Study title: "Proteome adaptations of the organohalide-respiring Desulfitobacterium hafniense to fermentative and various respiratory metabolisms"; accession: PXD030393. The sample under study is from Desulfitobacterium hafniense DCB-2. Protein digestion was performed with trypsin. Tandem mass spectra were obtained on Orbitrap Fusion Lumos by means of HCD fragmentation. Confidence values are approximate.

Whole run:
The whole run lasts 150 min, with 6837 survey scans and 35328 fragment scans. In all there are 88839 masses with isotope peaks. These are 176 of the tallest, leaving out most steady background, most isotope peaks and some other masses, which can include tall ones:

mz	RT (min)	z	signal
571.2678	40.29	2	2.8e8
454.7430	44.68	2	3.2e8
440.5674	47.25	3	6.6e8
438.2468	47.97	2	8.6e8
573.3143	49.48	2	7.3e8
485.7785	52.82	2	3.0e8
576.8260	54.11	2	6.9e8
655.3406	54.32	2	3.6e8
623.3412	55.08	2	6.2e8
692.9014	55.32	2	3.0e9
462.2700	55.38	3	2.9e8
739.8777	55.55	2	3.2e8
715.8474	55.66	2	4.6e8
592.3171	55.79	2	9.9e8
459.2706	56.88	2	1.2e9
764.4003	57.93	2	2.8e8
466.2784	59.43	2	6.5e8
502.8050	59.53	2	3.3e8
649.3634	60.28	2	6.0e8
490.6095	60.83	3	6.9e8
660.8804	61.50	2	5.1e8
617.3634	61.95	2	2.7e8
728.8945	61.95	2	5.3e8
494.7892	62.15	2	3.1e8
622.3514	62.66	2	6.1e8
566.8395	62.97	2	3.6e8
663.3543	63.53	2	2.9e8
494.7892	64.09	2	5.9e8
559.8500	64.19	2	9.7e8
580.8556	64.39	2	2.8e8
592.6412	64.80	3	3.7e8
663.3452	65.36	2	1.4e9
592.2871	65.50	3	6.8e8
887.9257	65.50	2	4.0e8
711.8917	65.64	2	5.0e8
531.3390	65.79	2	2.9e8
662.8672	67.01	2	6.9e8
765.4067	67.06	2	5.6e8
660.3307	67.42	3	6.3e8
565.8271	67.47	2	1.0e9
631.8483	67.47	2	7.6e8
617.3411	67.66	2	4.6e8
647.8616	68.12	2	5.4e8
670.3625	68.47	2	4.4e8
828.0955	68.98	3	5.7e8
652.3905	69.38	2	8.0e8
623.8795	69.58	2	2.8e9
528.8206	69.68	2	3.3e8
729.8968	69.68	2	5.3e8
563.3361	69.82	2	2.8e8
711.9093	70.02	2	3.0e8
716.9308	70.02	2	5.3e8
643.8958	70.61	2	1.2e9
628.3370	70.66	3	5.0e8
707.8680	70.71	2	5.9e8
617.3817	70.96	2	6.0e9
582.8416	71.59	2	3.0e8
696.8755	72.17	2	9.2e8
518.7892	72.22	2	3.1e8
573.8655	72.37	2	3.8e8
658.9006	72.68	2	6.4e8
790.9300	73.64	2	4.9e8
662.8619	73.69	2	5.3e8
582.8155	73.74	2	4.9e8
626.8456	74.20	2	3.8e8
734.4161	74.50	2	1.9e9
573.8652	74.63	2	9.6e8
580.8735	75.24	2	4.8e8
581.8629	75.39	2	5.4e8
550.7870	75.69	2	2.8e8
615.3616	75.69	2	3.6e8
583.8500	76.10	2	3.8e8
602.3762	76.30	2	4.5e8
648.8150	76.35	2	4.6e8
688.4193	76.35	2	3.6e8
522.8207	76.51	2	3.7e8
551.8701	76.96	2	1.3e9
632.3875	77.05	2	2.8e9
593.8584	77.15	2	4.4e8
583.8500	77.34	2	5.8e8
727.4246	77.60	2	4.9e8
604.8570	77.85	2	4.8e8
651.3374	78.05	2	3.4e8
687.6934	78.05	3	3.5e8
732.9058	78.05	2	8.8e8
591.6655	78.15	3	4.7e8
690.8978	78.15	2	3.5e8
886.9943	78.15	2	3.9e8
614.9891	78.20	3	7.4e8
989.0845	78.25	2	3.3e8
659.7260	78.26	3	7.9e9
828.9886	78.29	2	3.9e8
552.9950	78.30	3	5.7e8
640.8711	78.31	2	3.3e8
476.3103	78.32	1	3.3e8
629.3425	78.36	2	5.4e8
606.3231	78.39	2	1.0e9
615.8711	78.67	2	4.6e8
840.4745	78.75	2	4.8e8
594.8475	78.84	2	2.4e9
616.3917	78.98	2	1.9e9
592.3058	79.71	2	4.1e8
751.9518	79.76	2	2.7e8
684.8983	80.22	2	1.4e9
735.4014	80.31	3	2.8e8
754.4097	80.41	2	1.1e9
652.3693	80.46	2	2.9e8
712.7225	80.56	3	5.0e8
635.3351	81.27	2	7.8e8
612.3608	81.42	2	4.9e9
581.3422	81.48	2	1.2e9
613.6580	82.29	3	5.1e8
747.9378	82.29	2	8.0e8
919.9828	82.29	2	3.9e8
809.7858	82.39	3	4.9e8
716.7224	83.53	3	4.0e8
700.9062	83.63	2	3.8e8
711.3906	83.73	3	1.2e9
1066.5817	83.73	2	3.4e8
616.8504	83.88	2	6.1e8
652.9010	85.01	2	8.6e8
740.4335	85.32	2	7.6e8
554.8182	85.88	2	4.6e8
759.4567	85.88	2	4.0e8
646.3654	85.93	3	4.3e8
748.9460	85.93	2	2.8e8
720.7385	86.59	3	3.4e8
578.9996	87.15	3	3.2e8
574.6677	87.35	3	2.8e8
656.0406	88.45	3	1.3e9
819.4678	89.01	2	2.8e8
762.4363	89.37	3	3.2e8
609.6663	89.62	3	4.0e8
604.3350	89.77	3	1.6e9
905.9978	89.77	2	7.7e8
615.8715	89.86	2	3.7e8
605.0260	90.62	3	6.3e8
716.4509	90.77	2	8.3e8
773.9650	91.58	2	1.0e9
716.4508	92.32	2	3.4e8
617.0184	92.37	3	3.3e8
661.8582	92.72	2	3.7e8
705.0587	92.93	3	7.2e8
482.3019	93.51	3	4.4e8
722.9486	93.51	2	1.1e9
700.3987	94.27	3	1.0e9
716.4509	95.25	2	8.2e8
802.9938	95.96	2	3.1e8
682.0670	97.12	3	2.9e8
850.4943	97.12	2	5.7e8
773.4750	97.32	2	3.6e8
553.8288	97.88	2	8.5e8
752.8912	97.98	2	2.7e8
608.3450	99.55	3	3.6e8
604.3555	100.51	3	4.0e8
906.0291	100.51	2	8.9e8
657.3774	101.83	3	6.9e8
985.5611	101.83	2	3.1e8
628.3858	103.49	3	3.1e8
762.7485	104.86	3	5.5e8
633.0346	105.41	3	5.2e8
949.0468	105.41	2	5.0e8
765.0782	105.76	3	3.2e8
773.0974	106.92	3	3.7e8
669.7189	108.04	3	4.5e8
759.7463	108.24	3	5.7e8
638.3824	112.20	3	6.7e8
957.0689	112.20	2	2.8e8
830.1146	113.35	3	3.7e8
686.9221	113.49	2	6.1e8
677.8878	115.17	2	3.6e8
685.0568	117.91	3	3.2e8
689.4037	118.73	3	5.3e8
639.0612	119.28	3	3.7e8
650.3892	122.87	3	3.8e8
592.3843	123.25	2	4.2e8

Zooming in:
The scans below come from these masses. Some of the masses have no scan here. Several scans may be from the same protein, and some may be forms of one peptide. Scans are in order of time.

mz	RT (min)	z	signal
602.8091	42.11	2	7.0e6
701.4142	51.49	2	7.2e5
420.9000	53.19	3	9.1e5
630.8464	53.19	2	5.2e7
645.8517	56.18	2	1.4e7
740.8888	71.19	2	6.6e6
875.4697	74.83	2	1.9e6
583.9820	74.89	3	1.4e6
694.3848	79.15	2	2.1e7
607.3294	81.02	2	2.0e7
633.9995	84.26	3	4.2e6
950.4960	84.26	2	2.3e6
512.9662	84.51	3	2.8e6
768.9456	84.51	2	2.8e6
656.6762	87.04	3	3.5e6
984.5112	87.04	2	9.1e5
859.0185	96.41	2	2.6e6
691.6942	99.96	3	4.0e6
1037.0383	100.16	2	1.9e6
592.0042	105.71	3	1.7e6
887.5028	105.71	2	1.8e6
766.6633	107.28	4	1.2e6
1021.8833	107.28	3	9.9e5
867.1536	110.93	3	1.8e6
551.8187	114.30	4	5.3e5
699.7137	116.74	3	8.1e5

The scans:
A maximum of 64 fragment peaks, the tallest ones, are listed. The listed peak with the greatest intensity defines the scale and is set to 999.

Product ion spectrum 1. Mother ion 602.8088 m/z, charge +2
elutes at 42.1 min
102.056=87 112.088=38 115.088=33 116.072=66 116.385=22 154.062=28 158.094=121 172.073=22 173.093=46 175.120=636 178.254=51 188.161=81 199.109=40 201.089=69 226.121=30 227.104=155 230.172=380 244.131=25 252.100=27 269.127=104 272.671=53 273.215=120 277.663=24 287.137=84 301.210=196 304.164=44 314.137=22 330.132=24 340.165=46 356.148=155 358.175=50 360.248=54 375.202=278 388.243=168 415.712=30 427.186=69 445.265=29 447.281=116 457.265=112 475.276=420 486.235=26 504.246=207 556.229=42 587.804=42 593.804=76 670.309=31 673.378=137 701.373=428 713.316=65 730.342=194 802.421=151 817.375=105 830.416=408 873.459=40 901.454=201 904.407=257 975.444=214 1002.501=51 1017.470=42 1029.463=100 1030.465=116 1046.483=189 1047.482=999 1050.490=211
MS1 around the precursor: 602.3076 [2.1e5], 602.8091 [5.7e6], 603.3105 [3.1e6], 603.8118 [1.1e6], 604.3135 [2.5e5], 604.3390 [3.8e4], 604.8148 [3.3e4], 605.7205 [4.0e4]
Peptide candidates: {"(tmt)-ASSPEEAER": "near certain, 99%"}
Protein: Uncharacterized protein (Dhaf_3159, B8G1C9)
Marked peaks:
175.12,y1
701.37,b5
475.28,b3
830.42,b6
230.17,tag ion
375.20,y3
904.41,y8
504.25,y4
901.45,b7
301.21,b1
730.34,y6
388.24,b2
227.10,int PE
356.15,int PEE
802.42,a6
673.38,a5
158.09,y1-NH3
273.22,a1
447.28,a3
457.27,b3-H2O
817.38,y7
102.06,imm. E
287.14,y2-NH3
593.80,p-H2O++
201.09,int EA
427.19,int PEEA
713.32,y6-NH3
360.25,a2
358.18,y3-NH3
173.09,int EA-CO
304.16,y2
556.23,int PEEAE
873.46,a7
199.11,int PE-CO
112.09,imm. R-NH3
486.24,y4-H2O
330.13,int EEA
314.14,int SPE

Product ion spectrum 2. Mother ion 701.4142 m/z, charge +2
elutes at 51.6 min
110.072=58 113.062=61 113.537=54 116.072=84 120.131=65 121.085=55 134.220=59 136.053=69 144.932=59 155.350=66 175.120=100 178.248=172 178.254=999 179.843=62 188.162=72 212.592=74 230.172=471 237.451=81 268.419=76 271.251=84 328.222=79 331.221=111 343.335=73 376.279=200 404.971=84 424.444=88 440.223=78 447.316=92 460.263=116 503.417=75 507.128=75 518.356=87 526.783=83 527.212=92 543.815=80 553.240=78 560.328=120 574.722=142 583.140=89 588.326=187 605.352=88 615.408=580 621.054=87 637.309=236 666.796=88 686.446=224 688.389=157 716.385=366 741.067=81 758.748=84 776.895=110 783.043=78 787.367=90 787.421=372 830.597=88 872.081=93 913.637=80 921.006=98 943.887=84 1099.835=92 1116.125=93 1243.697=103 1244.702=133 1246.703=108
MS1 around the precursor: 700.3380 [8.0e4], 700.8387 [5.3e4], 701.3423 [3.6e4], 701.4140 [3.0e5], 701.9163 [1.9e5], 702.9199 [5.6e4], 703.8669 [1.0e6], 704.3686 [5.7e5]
Peptide candidates: {"(tmt)-TEQQAPAAK(tmt)": "near certain, 99%"}
Protein: Uncharacterized protein (Dhaf_0246, B8G0P5)
Marked peaks:
615.41,y4
230.17,tag ion
787.42,b5
716.39,b4
686.45,y5
376.28,y1
588.33,b3
688.39,a4
560.33,a3
460.26,b2
331.22,b1
447.32,y2
518.36,y3

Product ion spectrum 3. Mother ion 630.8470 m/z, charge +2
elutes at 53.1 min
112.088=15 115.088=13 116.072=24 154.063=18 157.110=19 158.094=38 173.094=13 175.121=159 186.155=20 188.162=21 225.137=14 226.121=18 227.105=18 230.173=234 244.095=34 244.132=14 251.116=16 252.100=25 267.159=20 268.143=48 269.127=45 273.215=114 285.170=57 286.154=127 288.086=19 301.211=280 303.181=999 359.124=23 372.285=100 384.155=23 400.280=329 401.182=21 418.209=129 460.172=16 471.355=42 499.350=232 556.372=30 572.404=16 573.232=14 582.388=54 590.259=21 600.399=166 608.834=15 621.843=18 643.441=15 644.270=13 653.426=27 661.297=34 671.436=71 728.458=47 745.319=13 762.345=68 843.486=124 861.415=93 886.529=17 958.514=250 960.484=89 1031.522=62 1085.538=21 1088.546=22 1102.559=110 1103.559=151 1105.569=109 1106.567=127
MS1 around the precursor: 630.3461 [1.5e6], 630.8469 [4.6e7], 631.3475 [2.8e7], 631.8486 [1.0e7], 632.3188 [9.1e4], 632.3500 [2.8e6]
Peptide candidates: {"(tmt)-AVVTAGDDQR": "near certain, 99%"}
Protein: FAD:protein FMN transferase (Dhaf_1499, B8FP26)
Marked peaks:
303.18,y2
400.28,b2
301.21,b1
958.51,b8
230.17,tag ion
499.35,b3
600.40,b4
175.12,y1
418.21,y3
286.15,y2-NH3
843.49,b7
273.22,a1
372.29,a2
861.42,y8
960.48,y9
671.44,b5
762.35,y7
285.17,y2-H2O
582.39,b4-H2O
728.46,b6
471.36,a3
158.09,y1-NH3
661.30,y6
244.10,int DQ
653.43,b5-H2O
359.12,int DDQ
590.26,y5
401.18,y3-NH3
288.09,int GDD
157.11,y1-H2O
621.84,p-H2O++
572.40,a4
643.44,a5
112.09,imm. R-NH3
573.23,y5-NH3
644.27,y6-NH3
173.09,int TA
745.32,y7-NH3

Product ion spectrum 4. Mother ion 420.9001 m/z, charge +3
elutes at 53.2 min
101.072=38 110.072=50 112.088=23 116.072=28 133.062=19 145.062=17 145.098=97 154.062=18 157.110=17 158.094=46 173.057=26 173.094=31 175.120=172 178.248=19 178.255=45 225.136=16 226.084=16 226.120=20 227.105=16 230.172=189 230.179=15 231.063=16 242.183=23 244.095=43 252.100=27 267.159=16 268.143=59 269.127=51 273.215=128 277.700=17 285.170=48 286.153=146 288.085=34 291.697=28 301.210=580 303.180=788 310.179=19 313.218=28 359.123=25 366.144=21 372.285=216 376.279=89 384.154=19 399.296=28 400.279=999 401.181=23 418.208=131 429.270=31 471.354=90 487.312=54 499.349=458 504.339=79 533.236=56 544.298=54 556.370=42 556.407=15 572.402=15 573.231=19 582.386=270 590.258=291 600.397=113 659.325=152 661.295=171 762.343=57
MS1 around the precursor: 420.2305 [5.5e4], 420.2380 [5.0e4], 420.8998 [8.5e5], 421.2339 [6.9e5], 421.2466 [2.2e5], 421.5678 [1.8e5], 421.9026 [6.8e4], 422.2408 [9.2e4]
The same neutral mass as scan 3, in a different charge state and at about the same time. The peaks in common include scan 3's b3, b4, y1, y2, y3, y5, y6 and y7.
Peptide candidates: {"(tmt)-AVVTAGDDQR": "near certain, 99%"}
Protein: FAD:protein FMN transferase (Dhaf_1499, B8FP26)
Marked peaks:
400.28,b2
303.18,y2
301.21,b1
499.35,b3
590.26,y5
582.39,b4-H2O
372.29,a2
230.17,tag ion
175.12,y1
661.30,y6
286.15,y2-NH3
418.21,y3
273.22,a1
600.40,b4
145.10,int TA-CO
471.35,a3
762.34,y7
533.24,y4
285.17,y2-H2O
158.09,y1-NH3
244.10,int DQ
101.07,imm. Q
288.09,int GDD
173.09,int TA
173.06,int GD
359.12,int DDQ
401.18,y3-NH3
112.09,imm. R-NH3
573.23,y5-NH3
145.06,int GD-CO
157.11,y1-H2O
231.06,int DD
572.40,a4

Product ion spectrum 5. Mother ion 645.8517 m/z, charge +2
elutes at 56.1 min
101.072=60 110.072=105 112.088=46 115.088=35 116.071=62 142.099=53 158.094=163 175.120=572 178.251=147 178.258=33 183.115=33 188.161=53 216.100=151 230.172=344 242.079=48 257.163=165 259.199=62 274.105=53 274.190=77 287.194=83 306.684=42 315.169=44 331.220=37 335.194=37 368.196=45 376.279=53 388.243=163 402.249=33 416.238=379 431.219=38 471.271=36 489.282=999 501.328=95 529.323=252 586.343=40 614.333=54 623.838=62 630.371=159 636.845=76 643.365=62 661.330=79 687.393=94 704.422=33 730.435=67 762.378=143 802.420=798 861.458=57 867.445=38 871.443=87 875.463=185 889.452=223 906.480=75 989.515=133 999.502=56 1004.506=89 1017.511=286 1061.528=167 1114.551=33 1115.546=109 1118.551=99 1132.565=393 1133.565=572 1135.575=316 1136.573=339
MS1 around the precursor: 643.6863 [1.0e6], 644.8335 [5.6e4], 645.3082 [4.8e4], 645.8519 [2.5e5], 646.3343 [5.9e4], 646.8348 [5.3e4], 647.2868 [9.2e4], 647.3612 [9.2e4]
Peptide candidates: {"(tmt)-GELTGDSQVR": "near certain, 99%"}
Protein: UDP-N-acetylmuramoyl-tripeptide--D-alanyl-D-alanine ligase (murF, B8FT60)
Marked peaks:
489.28,y4
802.42,b6
175.12,y1
416.24,b2
230.17,tag ion
1017.51,b8
529.32,b3
889.45,b7
875.46,y8
257.16,y2-NH3
158.09,y1-NH3
388.24,a2
630.37,b4
216.10,int SQ
762.38,y7
989.52,a8
501.33,a3
687.39,b5
1004.51,y9
871.44,b7-H2O
287.19,b1
661.33,y6
274.19,y2
636.85,p-H2O++
259.20,a1
101.07,imm. Q
861.46,a7
999.50,b8-H2O
274.11,int TGD
112.09,imm. R-NH3
315.17,int SQV
471.27,y4-H2O
402.25,y3

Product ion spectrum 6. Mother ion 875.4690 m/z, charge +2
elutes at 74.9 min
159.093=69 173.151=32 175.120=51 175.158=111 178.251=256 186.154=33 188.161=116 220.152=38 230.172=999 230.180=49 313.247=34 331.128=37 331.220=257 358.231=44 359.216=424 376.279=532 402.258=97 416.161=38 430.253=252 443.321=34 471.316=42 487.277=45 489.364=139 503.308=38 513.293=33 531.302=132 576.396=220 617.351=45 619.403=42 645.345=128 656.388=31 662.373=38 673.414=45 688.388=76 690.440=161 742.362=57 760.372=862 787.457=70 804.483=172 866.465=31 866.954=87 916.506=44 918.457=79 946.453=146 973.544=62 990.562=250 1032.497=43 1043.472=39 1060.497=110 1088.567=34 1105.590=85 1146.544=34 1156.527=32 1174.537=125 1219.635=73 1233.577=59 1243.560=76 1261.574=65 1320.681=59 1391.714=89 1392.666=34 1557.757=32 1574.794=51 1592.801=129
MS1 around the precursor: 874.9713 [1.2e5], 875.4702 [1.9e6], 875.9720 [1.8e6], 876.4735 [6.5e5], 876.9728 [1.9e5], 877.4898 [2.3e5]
Peptide candidates: {"(tmt)-EATNDWNNSLK(tmt)": "near certain, 99%"}
Protein: Uncharacterized protein (Dhaf_3159, B8G1C9)
Marked peaks:
230.17,tag ion
760.37,b5
376.28,y1
359.22,b1
331.22,a1
430.25,b2
990.56,y6
576.40,y3
804.48,y5
690.44,y4
946.45,b6
489.36,y2
531.30,b3
645.35,b4
1174.54,b8
1060.50,b7
402.26,a2
1391.71,y10
866.95,p-NH3++
1105.59,y7
918.46,a6
1243.56,b9-H2O
1219.64,y8
787.46,y5-NH3
159.09,imm. W
1261.57,b9
973.54,y6-NH3
1233.58,a9
1320.68,y9
742.36,b5-H2O
673.41,y4-NH3
617.35,a4
487.28,y6-NH3++
1032.50,a7
1043.47,b7-NH3
416.16,int NDW
503.31,a3
331.13,int TND
1146.54,a8
1088.57,y7-NH3
513.29,b3-H2O
1156.53,b8-H2O
866.47,p-H2O++

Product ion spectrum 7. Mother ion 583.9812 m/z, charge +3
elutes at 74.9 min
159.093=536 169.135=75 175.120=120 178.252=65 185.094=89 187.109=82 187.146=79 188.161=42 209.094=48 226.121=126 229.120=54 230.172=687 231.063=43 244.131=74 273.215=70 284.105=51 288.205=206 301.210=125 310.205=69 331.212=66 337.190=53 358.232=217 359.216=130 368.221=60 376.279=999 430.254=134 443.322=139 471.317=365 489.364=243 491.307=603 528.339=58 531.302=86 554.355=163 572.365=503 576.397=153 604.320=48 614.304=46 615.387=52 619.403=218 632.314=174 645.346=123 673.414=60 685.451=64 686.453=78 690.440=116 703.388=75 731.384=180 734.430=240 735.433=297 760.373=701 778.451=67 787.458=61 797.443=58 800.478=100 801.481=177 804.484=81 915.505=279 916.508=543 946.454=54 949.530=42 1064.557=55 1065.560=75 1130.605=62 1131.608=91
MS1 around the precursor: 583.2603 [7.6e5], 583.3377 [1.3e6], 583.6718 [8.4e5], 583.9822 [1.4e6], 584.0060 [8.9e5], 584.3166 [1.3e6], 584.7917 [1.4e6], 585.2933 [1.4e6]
Same neutral mass as scan 6, in a different charge state and at about the same time. Shared peaks include that scan's b4, b5, b6, y1, y2, y3, y4 and y5.
Peptide candidates: {"(tmt)-EATNDWNNSLK(tmt)": "near certain, 99%"}
Protein: Uncharacterized protein (Dhaf_3159, B8G1C9)
Marked peaks:
376.28,y1
760.37,b5
230.17,tag ion
159.09,imm. W
489.36,y2
576.40,y3
430.25,b2
359.22,b1
645.35,b4
690.44,y4
531.30,b3
804.48,y5
787.46,y5-NH3
673.41,y4-NH3
946.45,b6

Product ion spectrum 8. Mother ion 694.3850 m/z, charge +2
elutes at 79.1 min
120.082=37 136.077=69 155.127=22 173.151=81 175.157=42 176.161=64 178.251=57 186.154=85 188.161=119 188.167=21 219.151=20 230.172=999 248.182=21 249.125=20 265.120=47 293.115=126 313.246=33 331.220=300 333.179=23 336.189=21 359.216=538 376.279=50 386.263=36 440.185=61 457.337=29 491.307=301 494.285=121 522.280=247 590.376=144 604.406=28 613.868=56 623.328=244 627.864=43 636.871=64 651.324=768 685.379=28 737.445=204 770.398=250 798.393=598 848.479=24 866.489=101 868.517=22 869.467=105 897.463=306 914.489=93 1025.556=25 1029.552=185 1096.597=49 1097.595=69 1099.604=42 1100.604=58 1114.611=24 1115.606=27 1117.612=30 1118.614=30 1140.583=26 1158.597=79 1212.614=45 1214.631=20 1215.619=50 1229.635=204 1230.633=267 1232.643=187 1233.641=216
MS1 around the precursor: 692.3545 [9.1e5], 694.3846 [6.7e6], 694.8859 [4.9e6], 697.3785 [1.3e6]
Peptide candidates: {"(tmt)-EYEFVK(tmt)D": "near certain, 99%"}
Protein: FAD:protein FMN transferase (Dhaf_1499, B8FP26)
Marked peaks:
230.17,tag ion
651.32,b3
798.39,b4
359.22,b1
897.46,b5
491.31,y2
331.22,a1
770.40,a4
522.28,b2
623.33,a3
737.45,y4
1029.55,y6
590.38,y3
293.12,int YE
494.29,a2
869.47,a5
866.49,y5
136.08,imm. Y
440.19,int YEF
265.12,int YE-CO
627.86,b6++
120.08,imm. F
457.34,int VK(tmt)
604.41,int FVK(tmt)
685.38,p-H2O++
848.48,y5-H2O

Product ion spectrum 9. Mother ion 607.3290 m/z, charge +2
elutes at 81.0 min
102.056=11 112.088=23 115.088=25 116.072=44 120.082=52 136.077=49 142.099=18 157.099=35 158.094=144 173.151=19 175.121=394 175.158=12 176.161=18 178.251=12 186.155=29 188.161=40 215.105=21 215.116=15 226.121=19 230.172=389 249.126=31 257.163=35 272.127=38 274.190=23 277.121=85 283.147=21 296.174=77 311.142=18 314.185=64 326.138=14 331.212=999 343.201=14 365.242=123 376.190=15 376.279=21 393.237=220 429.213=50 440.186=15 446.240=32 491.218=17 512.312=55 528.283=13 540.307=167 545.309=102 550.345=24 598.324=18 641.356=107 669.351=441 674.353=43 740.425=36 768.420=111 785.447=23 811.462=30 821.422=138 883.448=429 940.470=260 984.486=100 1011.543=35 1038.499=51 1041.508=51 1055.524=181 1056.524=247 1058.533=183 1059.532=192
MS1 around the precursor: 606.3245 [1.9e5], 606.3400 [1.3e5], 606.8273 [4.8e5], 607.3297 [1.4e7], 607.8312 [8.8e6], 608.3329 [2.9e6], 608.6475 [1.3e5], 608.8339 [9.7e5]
Peptide candidates: {"(tmt)-YFEVDGVR": "near certain, 99%"}
Protein: FAD:protein FMN transferase (Dhaf_1499, B8FP26)
Marked peaks:
331.21,y3
669.35,b3
883.45,b5
175.12,y1
230.17,tag ion
940.47,b6
393.24,b1
540.31,b2
158.09,y1-NH3
821.42,y7
365.24,a1
768.42,b4
641.36,a3
545.31,y5
277.12,int FE
314.19,y3-NH3
512.31,a2
120.08,imm. F
429.21,y4-NH3
136.08,imm. Y
674.35,y6
272.13,int VDG
740.43,a4
157.10,int GV
257.16,y2-NH3
446.24,y4
249.13,int FE-CO
112.09,imm. R-NH3
274.19,y2
215.11,int VD
598.32,p-H2O++
491.22,int FEVD
376.19,int FEV
528.28,y5-NH3
102.06,imm. E

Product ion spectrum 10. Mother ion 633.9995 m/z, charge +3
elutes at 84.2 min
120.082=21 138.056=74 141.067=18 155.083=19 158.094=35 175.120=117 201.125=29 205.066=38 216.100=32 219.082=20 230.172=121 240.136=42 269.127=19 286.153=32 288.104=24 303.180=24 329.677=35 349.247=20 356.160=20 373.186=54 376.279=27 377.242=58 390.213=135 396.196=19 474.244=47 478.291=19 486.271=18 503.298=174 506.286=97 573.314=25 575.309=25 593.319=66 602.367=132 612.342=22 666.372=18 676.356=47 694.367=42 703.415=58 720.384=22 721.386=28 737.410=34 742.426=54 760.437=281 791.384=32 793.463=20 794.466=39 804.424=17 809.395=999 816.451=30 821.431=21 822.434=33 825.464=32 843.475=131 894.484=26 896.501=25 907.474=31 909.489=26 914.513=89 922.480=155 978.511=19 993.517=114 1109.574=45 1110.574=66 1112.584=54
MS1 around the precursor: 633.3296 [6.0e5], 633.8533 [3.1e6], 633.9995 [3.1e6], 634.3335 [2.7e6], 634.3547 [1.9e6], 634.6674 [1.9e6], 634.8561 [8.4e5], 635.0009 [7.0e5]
Peptide candidates: {"(tmt)-FESTDIAM(ox)GTVISQR": "near certain, 99%"}
Protein: FAD:protein FMN transferase (Dhaf_1499, B8FP26)
Marked peaks:
809.40,b5
760.44,y7
503.30,y4
922.48,b6
390.21,y3
602.37,y5
843.48,y8-CH4SO
230.17,tag ion
175.12,y1
993.52,b7
506.29,b2
914.51,y9-CH4SO
593.32,b3
703.42,y6
377.24,b1
373.19,y3-NH3
742.43,y7-H2O
676.36,b4-H2O
694.37,b4
205.07,int M(ox)G
158.09,y1-NH3
216.10,int SQ
791.38,b5-H2O
286.15,y2-NH3
907.47,y8
201.13,int TV
894.48,a6
575.31,b3-H2O
303.18,y2
120.08,imm. F
349.25,a1
219.08,int AM(ox)
478.29,a2
978.51,y9
486.27,y4-NH3
666.37,a4

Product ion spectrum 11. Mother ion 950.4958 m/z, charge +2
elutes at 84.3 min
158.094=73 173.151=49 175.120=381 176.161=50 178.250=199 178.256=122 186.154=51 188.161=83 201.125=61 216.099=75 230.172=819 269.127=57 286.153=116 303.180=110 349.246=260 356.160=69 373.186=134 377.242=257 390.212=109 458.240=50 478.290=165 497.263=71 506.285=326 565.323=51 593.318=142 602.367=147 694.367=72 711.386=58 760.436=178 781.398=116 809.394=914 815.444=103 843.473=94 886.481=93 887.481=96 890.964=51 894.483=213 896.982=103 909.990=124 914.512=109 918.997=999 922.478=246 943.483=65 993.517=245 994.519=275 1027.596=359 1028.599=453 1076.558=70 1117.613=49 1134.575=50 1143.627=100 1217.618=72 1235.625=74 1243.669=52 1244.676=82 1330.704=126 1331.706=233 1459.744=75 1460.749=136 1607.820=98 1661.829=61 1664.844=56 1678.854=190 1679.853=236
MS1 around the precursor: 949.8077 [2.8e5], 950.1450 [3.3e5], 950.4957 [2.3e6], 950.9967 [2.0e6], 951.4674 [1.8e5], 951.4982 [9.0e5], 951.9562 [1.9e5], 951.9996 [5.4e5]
Same neutral mass as scan 10, in a different charge state and at about the same time. Recurring here: scan 10's b5, b6, b7, y1, y2, y3, y5 and y7.
Peptide candidates: {"(tmt)-FESTDIAM(ox)GTVISQR": "near certain, 99%"}
Protein: FAD:protein FMN transferase (Dhaf_1499, B8FP26)
Marked peaks:
809.39,b5
230.17,tag ion
1028.60,y10-CH4SO 13C
175.12,y1
1027.60,y10-CH4SO
506.29,b2
994.52,b7 13C
349.25,a1
377.24,b1
922.48,b6
993.52,b7
894.48,a6
760.44,y7
478.29,a2
602.37,y5
593.32,b3
373.19,y3-NH3
1330.70,y13-CH4SO
781.40,a5
286.15,y2-NH3
303.18,y2
914.51,y9-CH4SO
390.21,y3
843.47,y8-CH4SO
1459.74,y14-CH4SO
158.09,y1-NH3
694.37,b4
1076.56,b8-CH4SO
1243.67,y12-CH4SO
565.32,a3

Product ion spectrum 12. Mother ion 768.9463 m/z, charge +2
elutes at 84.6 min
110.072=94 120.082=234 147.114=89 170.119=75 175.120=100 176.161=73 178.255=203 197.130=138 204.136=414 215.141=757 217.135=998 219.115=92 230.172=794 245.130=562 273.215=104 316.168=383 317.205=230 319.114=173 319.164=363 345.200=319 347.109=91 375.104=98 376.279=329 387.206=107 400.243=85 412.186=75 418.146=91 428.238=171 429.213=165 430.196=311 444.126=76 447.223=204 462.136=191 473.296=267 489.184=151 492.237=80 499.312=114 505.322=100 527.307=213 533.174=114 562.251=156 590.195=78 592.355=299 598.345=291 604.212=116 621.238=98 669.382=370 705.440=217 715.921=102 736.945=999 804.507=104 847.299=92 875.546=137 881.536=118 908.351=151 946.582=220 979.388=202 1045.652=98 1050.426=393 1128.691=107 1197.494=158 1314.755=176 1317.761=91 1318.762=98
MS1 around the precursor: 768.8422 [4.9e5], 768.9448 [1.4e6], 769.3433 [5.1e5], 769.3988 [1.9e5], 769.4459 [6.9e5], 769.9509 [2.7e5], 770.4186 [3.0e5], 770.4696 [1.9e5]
Peptide candidates: {"(tmt)-DM(ox)VAAVLSEK(tmt)": "near certain, 99%"}
Protein: UDP-N-acetylmuramoyl-tripeptide--D-alanyl-D-alanine ligase (murF, B8FT60)
Marked peaks:
736.95,p-CH4SO++
230.17,tag ion
669.38,b5-CH4SO
376.28,y1
345.20,b1
592.36,y3
598.35,b4-CH4SO
317.21,a1
946.58,y7
705.44,y4
527.31,b3-CH4SO
428.24,b2-CH4SO
875.55,y6
881.54,b7-CH4SO
1128.69,y9-CH4SO
804.51,y5
505.32,y2
1045.65,y8
492.24,b2

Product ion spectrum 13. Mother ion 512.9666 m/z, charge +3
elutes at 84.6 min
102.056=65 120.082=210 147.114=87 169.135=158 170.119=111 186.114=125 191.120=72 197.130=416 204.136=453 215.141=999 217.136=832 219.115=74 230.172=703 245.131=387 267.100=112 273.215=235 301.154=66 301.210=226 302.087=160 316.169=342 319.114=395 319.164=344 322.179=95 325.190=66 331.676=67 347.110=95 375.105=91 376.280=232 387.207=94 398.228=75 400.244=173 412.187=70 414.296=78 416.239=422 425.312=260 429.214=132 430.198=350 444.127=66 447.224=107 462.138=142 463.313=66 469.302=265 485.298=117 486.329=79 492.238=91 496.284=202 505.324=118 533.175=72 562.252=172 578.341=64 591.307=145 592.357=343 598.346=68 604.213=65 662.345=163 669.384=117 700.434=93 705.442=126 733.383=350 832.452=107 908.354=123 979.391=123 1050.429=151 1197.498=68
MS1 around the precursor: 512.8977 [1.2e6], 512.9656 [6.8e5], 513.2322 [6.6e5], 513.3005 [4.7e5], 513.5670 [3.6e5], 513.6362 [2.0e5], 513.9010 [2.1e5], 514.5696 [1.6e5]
Same neutral mass as scan 12, at another charge and at about the same time. Recurring here: that scan's b2, y1, y2, y3 and y4.
Peptide candidates: {"(tmt)-DM(ox)VAAVLSEK(tmt)": "very likely, 90%"}
Protein: UDP-N-acetylmuramoyl-tripeptide--D-alanyl-D-alanine ligase (murF, B8FT60)
Marked peaks:
230.17,tag ion
733.38,b5
592.36,y3
376.28,y1
662.35,b4
591.31,b3
705.44,y4
505.32,y2
669.38,b5-CH4SO
832.45,b6
492.24,b2
598.35,b4-CH4SO
102.06,imm. E

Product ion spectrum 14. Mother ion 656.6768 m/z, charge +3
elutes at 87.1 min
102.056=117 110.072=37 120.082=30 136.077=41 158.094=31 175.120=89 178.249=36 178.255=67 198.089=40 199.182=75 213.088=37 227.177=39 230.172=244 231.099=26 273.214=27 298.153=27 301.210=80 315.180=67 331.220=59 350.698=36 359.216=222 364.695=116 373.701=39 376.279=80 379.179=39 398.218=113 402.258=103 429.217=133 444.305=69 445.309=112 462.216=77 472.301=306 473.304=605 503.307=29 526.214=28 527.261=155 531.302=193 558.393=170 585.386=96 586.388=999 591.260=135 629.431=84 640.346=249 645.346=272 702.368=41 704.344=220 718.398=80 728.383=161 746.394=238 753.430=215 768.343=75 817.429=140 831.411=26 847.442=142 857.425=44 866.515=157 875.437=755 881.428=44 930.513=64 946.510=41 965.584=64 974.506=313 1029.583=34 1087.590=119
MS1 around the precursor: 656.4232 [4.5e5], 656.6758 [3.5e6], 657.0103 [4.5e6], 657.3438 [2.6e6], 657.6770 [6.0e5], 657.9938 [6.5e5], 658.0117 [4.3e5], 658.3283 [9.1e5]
Peptide candidates: {"(tmt)-ATENTEVLILEM(ox)GM(ox)R": "near certain, 99%"}
Protein: UDP-N-acetylmuramoyl-tripeptide--D-alanyl-D-alanine ligase (murF, B8FT60)
Marked peaks:
875.44,b6
974.51,b7
645.35,b4
230.17,tag ion
746.39,b5
704.34,y6-CH4SO
531.30,b3
728.38,b5-H2O
847.44,a6
817.43,y7-CH4SO
591.26,y5-CH4SO
1087.59,b8
102.06,imm. E
402.26,b2
175.12,y1
718.40,a5
301.21,b1
462.22,y4-CH4SO
768.34,y6
315.18,y3-CH4SO
930.51,y8-CH4SO
857.43,b6-H2O
881.43,y7
946.51,a7
379.18,y3
1029.58,y9-CH4SO
158.09,y1-NH3
503.31,a3
526.21,y4
273.21,a1

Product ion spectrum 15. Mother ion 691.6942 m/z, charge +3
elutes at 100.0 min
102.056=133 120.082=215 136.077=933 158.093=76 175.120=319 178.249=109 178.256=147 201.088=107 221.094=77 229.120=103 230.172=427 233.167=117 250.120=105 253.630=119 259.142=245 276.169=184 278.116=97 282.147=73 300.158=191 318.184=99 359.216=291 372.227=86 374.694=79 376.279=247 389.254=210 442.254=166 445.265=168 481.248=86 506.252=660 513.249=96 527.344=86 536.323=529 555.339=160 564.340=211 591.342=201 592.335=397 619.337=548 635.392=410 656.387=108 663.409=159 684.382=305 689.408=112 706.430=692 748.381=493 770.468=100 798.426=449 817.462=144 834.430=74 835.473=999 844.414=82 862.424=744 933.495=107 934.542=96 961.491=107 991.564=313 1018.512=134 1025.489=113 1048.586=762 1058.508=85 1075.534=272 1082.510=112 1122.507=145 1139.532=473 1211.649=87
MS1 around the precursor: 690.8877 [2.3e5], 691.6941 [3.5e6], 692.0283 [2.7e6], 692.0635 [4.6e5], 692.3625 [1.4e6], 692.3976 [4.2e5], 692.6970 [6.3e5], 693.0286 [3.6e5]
Peptide candidates: {"(tmt)-EM(ox)LENYGGVEAVFITR": "near certain, 99%"}
Protein: FAD:protein FMN transferase (Dhaf_1499, B8FP26)
Marked peaks:
835.47,y7
136.08,imm. Y
1048.59,y10
862.42,b5
706.43,y6
506.25,b2
619.34,b3
536.32,y4
748.38,b4
1139.53,b8
798.43,b5-CH4SO
230.17,tag ion
635.39,y5
175.12,y1
991.56,y9
684.38,b4-CH4SO
359.22,b1
1075.53,b8-CH4SO
259.14,y2-NH3
120.08,imm. F
389.25,y3
591.34,a3
300.16,int VEA
276.17,y2
442.25,b2-CH4SO
555.34,b3-CH4SO
1122.51,b8-NH3
817.46,y7-H2O
1018.51,b7-CH4SO
102.06,imm. E
1025.49,b6
689.41,y6-NH3
1082.51,b7
201.09,int EA
961.49,b6-CH4SO
250.12,int NY-CO
229.12,int VE
318.18,int AVF
278.12,int NY
934.54,y8
1211.65,y11
372.23,y3-NH3
844.41,b5-H2O
221.09,int YG
158.09,y1-NH3
834.43,a5
282.15,int VEA-H2O

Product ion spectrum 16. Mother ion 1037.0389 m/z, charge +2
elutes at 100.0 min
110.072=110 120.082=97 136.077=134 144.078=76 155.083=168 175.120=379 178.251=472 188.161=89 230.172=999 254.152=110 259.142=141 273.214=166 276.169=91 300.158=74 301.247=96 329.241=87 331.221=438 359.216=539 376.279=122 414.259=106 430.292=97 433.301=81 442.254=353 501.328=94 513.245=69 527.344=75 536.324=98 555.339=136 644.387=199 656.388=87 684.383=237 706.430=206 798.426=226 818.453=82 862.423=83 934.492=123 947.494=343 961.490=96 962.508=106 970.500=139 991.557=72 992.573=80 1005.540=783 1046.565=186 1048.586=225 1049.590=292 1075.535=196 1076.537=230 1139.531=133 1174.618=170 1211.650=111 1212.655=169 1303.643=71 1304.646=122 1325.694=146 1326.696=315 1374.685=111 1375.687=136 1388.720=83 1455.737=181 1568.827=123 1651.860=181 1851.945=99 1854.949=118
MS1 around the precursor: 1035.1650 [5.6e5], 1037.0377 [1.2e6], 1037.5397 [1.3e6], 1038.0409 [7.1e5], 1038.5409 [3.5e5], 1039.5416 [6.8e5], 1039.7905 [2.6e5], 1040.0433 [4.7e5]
Same neutral mass as scan 15, in a different charge state and at about the same time. Recurring here: scan 15's b8, y1, y2, y4, y6, y9, y10 and y11.
Peptide candidates: {"(tmt)-EM(ox)LENYGGVEAVFITR": "near certain, 99%"}
Protein: FAD:protein FMN transferase (Dhaf_1499, B8FP26)
Marked peaks:
230.17,tag ion
359.22,b1
331.22,a1
175.12,y1
442.25,b2-CH4SO
1049.59,y10 13C
684.38,b4-CH4SO
1076.54,b8-CH4SO 13C
798.43,b5-CH4SO
1048.59,y10
706.43,y6
1075.54,b8-CH4SO
1325.69,y12
259.14,y2-NH3
1375.69,b11-CH4SO 13C
555.34,b3-CH4SO
136.08,imm. Y
1139.53,b8
1211.65,y11
1374.69,b11-CH4SO
536.32,y4
120.08,imm. F
961.49,b6-CH4SO
276.17,y2
862.42,b5
818.45,y7-NH3
300.16,int VEA
991.56,y9
1303.64,b10-CH4SO

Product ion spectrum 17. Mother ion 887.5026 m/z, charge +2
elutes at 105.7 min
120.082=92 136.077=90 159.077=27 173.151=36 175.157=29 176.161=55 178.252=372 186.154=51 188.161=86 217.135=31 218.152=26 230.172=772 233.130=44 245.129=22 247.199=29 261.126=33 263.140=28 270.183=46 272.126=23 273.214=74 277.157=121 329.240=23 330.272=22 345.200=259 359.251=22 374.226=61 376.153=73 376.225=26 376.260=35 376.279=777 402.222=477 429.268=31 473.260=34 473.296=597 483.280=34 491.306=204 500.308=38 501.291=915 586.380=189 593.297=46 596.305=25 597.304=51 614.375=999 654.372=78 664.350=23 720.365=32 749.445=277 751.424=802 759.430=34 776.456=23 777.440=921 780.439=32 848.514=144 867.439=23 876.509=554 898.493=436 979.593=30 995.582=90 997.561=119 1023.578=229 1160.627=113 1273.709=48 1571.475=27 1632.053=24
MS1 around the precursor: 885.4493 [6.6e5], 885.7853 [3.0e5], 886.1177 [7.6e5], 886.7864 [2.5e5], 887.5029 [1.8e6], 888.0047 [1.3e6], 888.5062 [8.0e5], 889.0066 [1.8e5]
Peptide candidates: {"(tmt)-DGVLYVFPYDK(tmt)": "near certain, 99%"}
Protein: Membrane protein NfeD2 N-terminal transmembrane domain-containing protein (Dhaf_3316, B8G2I4)
Marked peaks:
614.38,b4
777.44,b5
501.29,b3
751.42,y4
376.28,y1
230.17,tag ion
473.30,a3
876.51,b6
402.22,b2
898.49,y5
749.45,a5
345.20,b1
1023.58,b7
491.31,y2
586.38,a4
848.51,a6
277.16,int LY
997.56,y6
1160.63,y7
120.08,imm. F
136.08,imm. Y
995.58,a7
654.37,y3
376.15,int PYD
374.23,a2
1273.71,y8
270.18,int GVL
233.13,int PY-CO
759.43,b5-H2O
483.28,b3-H2O
261.13,int PY
217.14,int FP-CO
263.14,int YV
376.23,int VLY
359.25,y1-NH3
245.13,int FP

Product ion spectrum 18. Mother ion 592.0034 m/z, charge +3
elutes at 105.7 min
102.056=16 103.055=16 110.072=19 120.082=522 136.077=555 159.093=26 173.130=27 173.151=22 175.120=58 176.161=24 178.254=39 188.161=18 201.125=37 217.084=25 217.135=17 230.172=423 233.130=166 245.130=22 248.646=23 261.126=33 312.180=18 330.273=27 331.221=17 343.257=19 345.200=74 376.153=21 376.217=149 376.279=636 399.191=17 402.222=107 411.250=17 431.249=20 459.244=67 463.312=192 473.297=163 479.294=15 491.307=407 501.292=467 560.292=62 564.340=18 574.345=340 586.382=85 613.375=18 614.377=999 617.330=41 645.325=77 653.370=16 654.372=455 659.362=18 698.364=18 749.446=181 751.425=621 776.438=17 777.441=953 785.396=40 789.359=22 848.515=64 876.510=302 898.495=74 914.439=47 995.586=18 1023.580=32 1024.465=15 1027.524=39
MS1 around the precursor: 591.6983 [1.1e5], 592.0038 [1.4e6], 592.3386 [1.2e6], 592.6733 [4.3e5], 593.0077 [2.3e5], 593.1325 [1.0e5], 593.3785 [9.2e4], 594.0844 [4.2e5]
The same neutral mass as scan 17, in a different charge state and at about the same time. The peaks in common include scan 17's b5, b6, b7, y1, y2, y3, y4 and y5.
Peptide candidates: {"(tmt)-DGVLYVFPYDK(tmt)": "near certain, 99%"}
Protein: Membrane protein NfeD2 N-terminal transmembrane domain-containing protein (Dhaf_3316, B8G2I4)
Marked peaks:
614.38,b4
777.44,b5
376.28,y1
751.43,y4
136.08,imm. Y
120.08,imm. F
501.29,b3
654.37,y3
230.17,tag ion
491.31,y2
876.51,b6
749.45,a5
233.13,int PY-CO
473.30,a3
376.22,y4++
402.22,b2
586.38,a4
345.20,b1
898.50,y5
848.52,a6
261.13,int PY
1023.58,b7
245.13,int FP
376.15,int PYD
995.59,a7
217.14,int FP-CO

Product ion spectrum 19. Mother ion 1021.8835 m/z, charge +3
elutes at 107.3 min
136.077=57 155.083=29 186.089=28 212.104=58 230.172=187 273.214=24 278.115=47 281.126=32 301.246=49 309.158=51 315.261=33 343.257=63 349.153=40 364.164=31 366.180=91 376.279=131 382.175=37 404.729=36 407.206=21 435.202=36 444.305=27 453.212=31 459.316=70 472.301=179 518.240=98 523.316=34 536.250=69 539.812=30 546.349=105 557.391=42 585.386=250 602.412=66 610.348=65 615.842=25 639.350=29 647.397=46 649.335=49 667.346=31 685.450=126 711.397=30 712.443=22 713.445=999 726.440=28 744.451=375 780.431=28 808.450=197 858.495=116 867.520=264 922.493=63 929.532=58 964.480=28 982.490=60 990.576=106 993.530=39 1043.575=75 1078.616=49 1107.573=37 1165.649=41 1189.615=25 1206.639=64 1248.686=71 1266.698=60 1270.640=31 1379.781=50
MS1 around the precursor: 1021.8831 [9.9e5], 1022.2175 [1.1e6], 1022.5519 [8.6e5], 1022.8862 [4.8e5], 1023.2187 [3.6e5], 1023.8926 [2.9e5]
Peptide candidates: {"(tmt)-LELQPGPGGSTLISDVYNANPTSM(ox)K(tmt)": "near certain, 99%"}
Protein: UDP-N-acetylmuramoyl-tripeptide--D-alanyl-D-alanine ligase (murF, B8FT60)
Marked peaks:
713.45,b4
744.45,y5-CH4SO
867.52,b6
585.39,b3
808.45,y5
230.17,tag ion
472.30,b2
376.28,y1
685.45,a4
858.50,y6-CH4SO
546.35,y3-CH4SO
366.18,int PGPGG
1043.58,y8-CH4SO
1248.69,b11-H2O
459.32,y2-CH4SO
610.35,y3
1206.64,y9-CH4SO
922.49,y6
343.26,b1
1266.70,b11
929.53,y7-CH4SO
212.10,int NP
136.08,imm. Y
309.16,int PGPG
1379.78,b12
1078.62,b9
278.12,int YN
647.40,y4-CH4SO
557.39,a3
1165.65,b10
349.15,int YNA
993.53,y7
1107.57,y8
404.73,y5++
523.32,y2
315.26,a1
453.21,int PGPGGS
1270.64,y9
711.40,y4
155.08,int PG
186.09,int NA
444.31,a2

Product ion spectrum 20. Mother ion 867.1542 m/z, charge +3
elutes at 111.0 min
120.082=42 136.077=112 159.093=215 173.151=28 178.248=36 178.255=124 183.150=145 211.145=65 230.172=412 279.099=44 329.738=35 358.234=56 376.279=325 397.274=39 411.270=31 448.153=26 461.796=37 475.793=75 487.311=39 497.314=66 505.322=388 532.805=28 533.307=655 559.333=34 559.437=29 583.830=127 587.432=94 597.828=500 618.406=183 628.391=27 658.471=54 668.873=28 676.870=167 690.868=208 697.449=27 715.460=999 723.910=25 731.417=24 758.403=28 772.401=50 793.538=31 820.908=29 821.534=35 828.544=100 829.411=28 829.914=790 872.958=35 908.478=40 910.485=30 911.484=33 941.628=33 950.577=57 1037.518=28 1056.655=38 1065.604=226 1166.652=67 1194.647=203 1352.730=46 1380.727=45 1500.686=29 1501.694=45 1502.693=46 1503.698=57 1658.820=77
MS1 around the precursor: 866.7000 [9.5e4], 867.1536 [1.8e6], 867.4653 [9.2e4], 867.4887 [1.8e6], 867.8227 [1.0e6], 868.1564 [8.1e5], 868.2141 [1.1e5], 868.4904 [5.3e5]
Peptide candidates: {"(tmt)-K(tmt)AYEDEWYDLLPIEK(tmt)": "near certain, 99%"}
Protein: Uncharacterized protein (Dhaf_0246, B8G0P5)
Marked peaks:
715.46,y4
829.91,b9++
533.31,b5++
597.83,b6++
230.17,tag ion
505.32,y2
376.28,y1
1065.60,b5
159.09,imm. W
690.87,b7++
1194.65,b6
618.41,y3
183.15,int LP-CO
136.08,imm. Y
828.54,y5
587.43,b1
1658.82,b9
475.79,b4++
1166.65,a6
211.15,int LP
950.58,b4
358.23,y4++
658.47,b2
772.40,b8++
1352.73,a7
1380.73,b7
279.10,int YD
487.31,y2-H2O
1056.66,y7
329.74,b2++
821.53,b3
941.63,y6
411.27,b3++
793.54,a3
559.44,a1
820.91,b9-H2O++
697.45,y4-H2O

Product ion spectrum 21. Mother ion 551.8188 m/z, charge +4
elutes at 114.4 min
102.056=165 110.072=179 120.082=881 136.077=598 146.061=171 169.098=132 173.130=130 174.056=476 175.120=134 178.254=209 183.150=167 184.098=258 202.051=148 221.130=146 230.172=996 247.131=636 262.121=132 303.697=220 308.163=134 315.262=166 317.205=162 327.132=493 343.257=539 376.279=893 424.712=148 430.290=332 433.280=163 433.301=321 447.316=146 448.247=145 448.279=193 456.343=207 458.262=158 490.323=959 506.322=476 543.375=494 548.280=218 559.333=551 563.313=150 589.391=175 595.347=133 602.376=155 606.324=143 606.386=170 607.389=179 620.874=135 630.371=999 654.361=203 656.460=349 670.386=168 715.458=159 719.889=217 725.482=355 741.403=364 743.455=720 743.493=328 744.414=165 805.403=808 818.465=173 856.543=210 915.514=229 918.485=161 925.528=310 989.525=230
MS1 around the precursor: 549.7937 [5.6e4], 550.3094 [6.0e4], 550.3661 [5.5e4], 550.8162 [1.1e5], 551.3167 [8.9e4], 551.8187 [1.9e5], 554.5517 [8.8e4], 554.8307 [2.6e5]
Peptide candidates: {"(tmt)-SLEALLTFNAPGGDVNK(tmt)": "near certain, 99%"}
Protein: FAD:protein FMN transferase (Dhaf_1499, B8FP26)
Marked peaks:
630.37,b4
230.17,tag ion
490.32,y2
376.28,y1
120.08,imm. F
743.46,b5
559.33,b3
327.13,int PGGD
430.29,b2
915.51,y7
856.54,b6
589.39,y3
818.47,y6
744.41,y5-NH3
102.06,imm. E
317.21,b1
715.46,a5
458.26,y7++
602.38,a4

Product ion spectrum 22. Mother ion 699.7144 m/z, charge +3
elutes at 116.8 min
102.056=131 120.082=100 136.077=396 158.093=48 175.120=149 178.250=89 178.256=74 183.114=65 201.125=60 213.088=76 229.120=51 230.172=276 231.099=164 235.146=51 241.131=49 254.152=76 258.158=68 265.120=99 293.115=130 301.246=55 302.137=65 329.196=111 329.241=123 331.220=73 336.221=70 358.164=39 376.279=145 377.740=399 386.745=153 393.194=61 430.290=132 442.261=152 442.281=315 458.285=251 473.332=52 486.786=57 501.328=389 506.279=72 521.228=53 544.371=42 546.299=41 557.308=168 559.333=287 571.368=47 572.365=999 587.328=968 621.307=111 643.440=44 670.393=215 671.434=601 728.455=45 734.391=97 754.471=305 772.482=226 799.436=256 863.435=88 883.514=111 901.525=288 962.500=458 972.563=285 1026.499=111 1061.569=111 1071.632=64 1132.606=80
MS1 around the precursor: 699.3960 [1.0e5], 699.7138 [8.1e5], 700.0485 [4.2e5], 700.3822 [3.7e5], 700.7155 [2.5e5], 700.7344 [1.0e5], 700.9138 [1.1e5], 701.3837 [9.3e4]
Peptide candidates: {"(tmt)-TVAAVTEAVYELDIAM(ox)R": "near certain, 99%"}
Protein: Drug resistance transporter, EmrB/QacA subfamily (Dhaf_1686, B8FPR8)
Marked peaks:
572.37,b4
671.43,b5
962.50,y8-CH4SO
136.08,imm. Y
501.33,b3
442.28,y4-CH4SO
754.47,b6-H2O
901.53,b7
972.56,b8
230.17,tag ion
799.44,y7-CH4SO
772.48,b6
670.39,y6-CH4SO
557.31,y5-CH4SO
231.10,int TE
175.12,y1
430.29,b2
102.06,imm. E
293.12,int YE
621.31,y5
1061.57,y9-CH4SO
1026.50,y8
883.51,b7-H2O
329.20,y3-CH4SO
265.12,int YE-CO
734.39,y6
863.44,y7
1132.61,y10-CH4SO
213.09,int TE-H2O
331.22,b1
506.28,y4
258.16,y2-CH4SO
302.14,int TEA
183.11,int VT-H2O
1071.63,b9
393.19,y3
201.13,int VT
521.23,int YELD
473.33,a3
229.12,int LD
158.09,y1-NH3
643.44,a5
544.37,a4
358.16,int ELD

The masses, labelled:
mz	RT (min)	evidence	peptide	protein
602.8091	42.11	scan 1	(tmt)-ASSPEEAER	Uncharacterized protein (B8G1C9)
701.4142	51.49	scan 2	(tmt)-TEQQAPAAK(tmt)	Uncharacterized protein (B8G0P5)
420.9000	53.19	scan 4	(tmt)-AVVTAGDDQR	FAD:protein FMN transferase (B8FP26)
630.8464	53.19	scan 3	(tmt)-AVVTAGDDQR	FAD:protein FMN transferase (B8FP26)
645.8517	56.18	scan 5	(tmt)-GELTGDSQVR	murF
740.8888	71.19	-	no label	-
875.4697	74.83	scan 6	(tmt)-EATNDWNNSLK(tmt)	Uncharacterized protein (B8G1C9)
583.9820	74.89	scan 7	(tmt)-EATNDWNNSLK(tmt)	Uncharacterized protein (B8G1C9)
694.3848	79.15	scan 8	(tmt)-EYEFVK(tmt)D	FAD:protein FMN transferase (B8FP26)
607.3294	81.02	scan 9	(tmt)-YFEVDGVR	FAD:protein FMN transferase (B8FP26)
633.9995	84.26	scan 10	(tmt)-FESTDIAM(ox)GTVISQR	FAD:protein FMN transferase (B8FP26)
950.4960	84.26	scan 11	(tmt)-FESTDIAM(ox)GTVISQR	FAD:protein FMN transferase (B8FP26)
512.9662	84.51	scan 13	(tmt)-DM(ox)VAAVLSEK(tmt)	murF
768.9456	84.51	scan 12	(tmt)-DM(ox)VAAVLSEK(tmt)	murF
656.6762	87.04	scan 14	(tmt)-ATENTEVLILEM(ox)GM(ox)R	murF
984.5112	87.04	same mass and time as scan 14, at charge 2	(tmt)-ATENTEVLILEM(ox)GM(ox)R	murF
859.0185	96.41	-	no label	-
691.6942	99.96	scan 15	(tmt)-EM(ox)LENYGGVEAVFITR	FAD:protein FMN transferase (B8FP26)
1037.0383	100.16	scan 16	(tmt)-EM(ox)LENYGGVEAVFITR	FAD:protein FMN transferase (B8FP26)
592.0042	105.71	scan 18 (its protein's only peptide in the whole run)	(tmt)-DGVLYVFPYDK(tmt)	Membrane protein NfeD2 N-terminal transmembrane domain-containing protein (B8G2I4) (rests on one peptide)
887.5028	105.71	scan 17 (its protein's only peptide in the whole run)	(tmt)-DGVLYVFPYDK(tmt)	Membrane protein NfeD2 N-terminal transmembrane domain-containing protein (B8G2I4) (rests on one peptide)
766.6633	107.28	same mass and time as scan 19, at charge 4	(tmt)-LELQPGPGGSTLISDVYNANPTSM(ox)K(tmt)	murF
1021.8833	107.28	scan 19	(tmt)-LELQPGPGGSTLISDVYNANPTSM(ox)K(tmt)	murF
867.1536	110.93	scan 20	(tmt)-K(tmt)AYEDEWYDLLPIEK(tmt)	Uncharacterized protein (B8G0P5)
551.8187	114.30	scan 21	(tmt)-SLEALLTFNAPGGDVNK(tmt)	FAD:protein FMN transferase (B8FP26)
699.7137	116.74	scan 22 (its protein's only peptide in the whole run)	(tmt)-TVAAVTEAVYELDIAM(ox)R	Drug resistance transporter, EmrB/QacA subfamily (B8FPR8) (rests on one peptide)

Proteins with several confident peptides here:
- Scans 1, 6 and 7: 2 peptides of Uncharacterized protein (Dhaf_3159, B8G1C9). These scans cover residues 76-84 and 141-151 of its 232 residues.
- Scans 2 and 20: 2 peptides of Uncharacterized protein (Dhaf_0246, B8G0P5). These scans cover residues 5-28 of its 51 residues.
- Scans 3, 4, 8, 9, 10, 11, 15, 16 and 21: 6 peptides of FAD:protein FMN transferase (Dhaf_1499, B8FP26). These scans cover residues 64-78, 97-113, 273-290, 337-352 and 374-380 of its 380 residues.
- Scans 5, 12, 13, 14 and 19: 4 peptides of UDP-N-acetylmuramoyl-tripeptide--D-alanyl-D-alanine ligase (murF, B8FT60). These scans cover residues 13-22, 124-133, 156-170 and 341-365 of its 482 residues.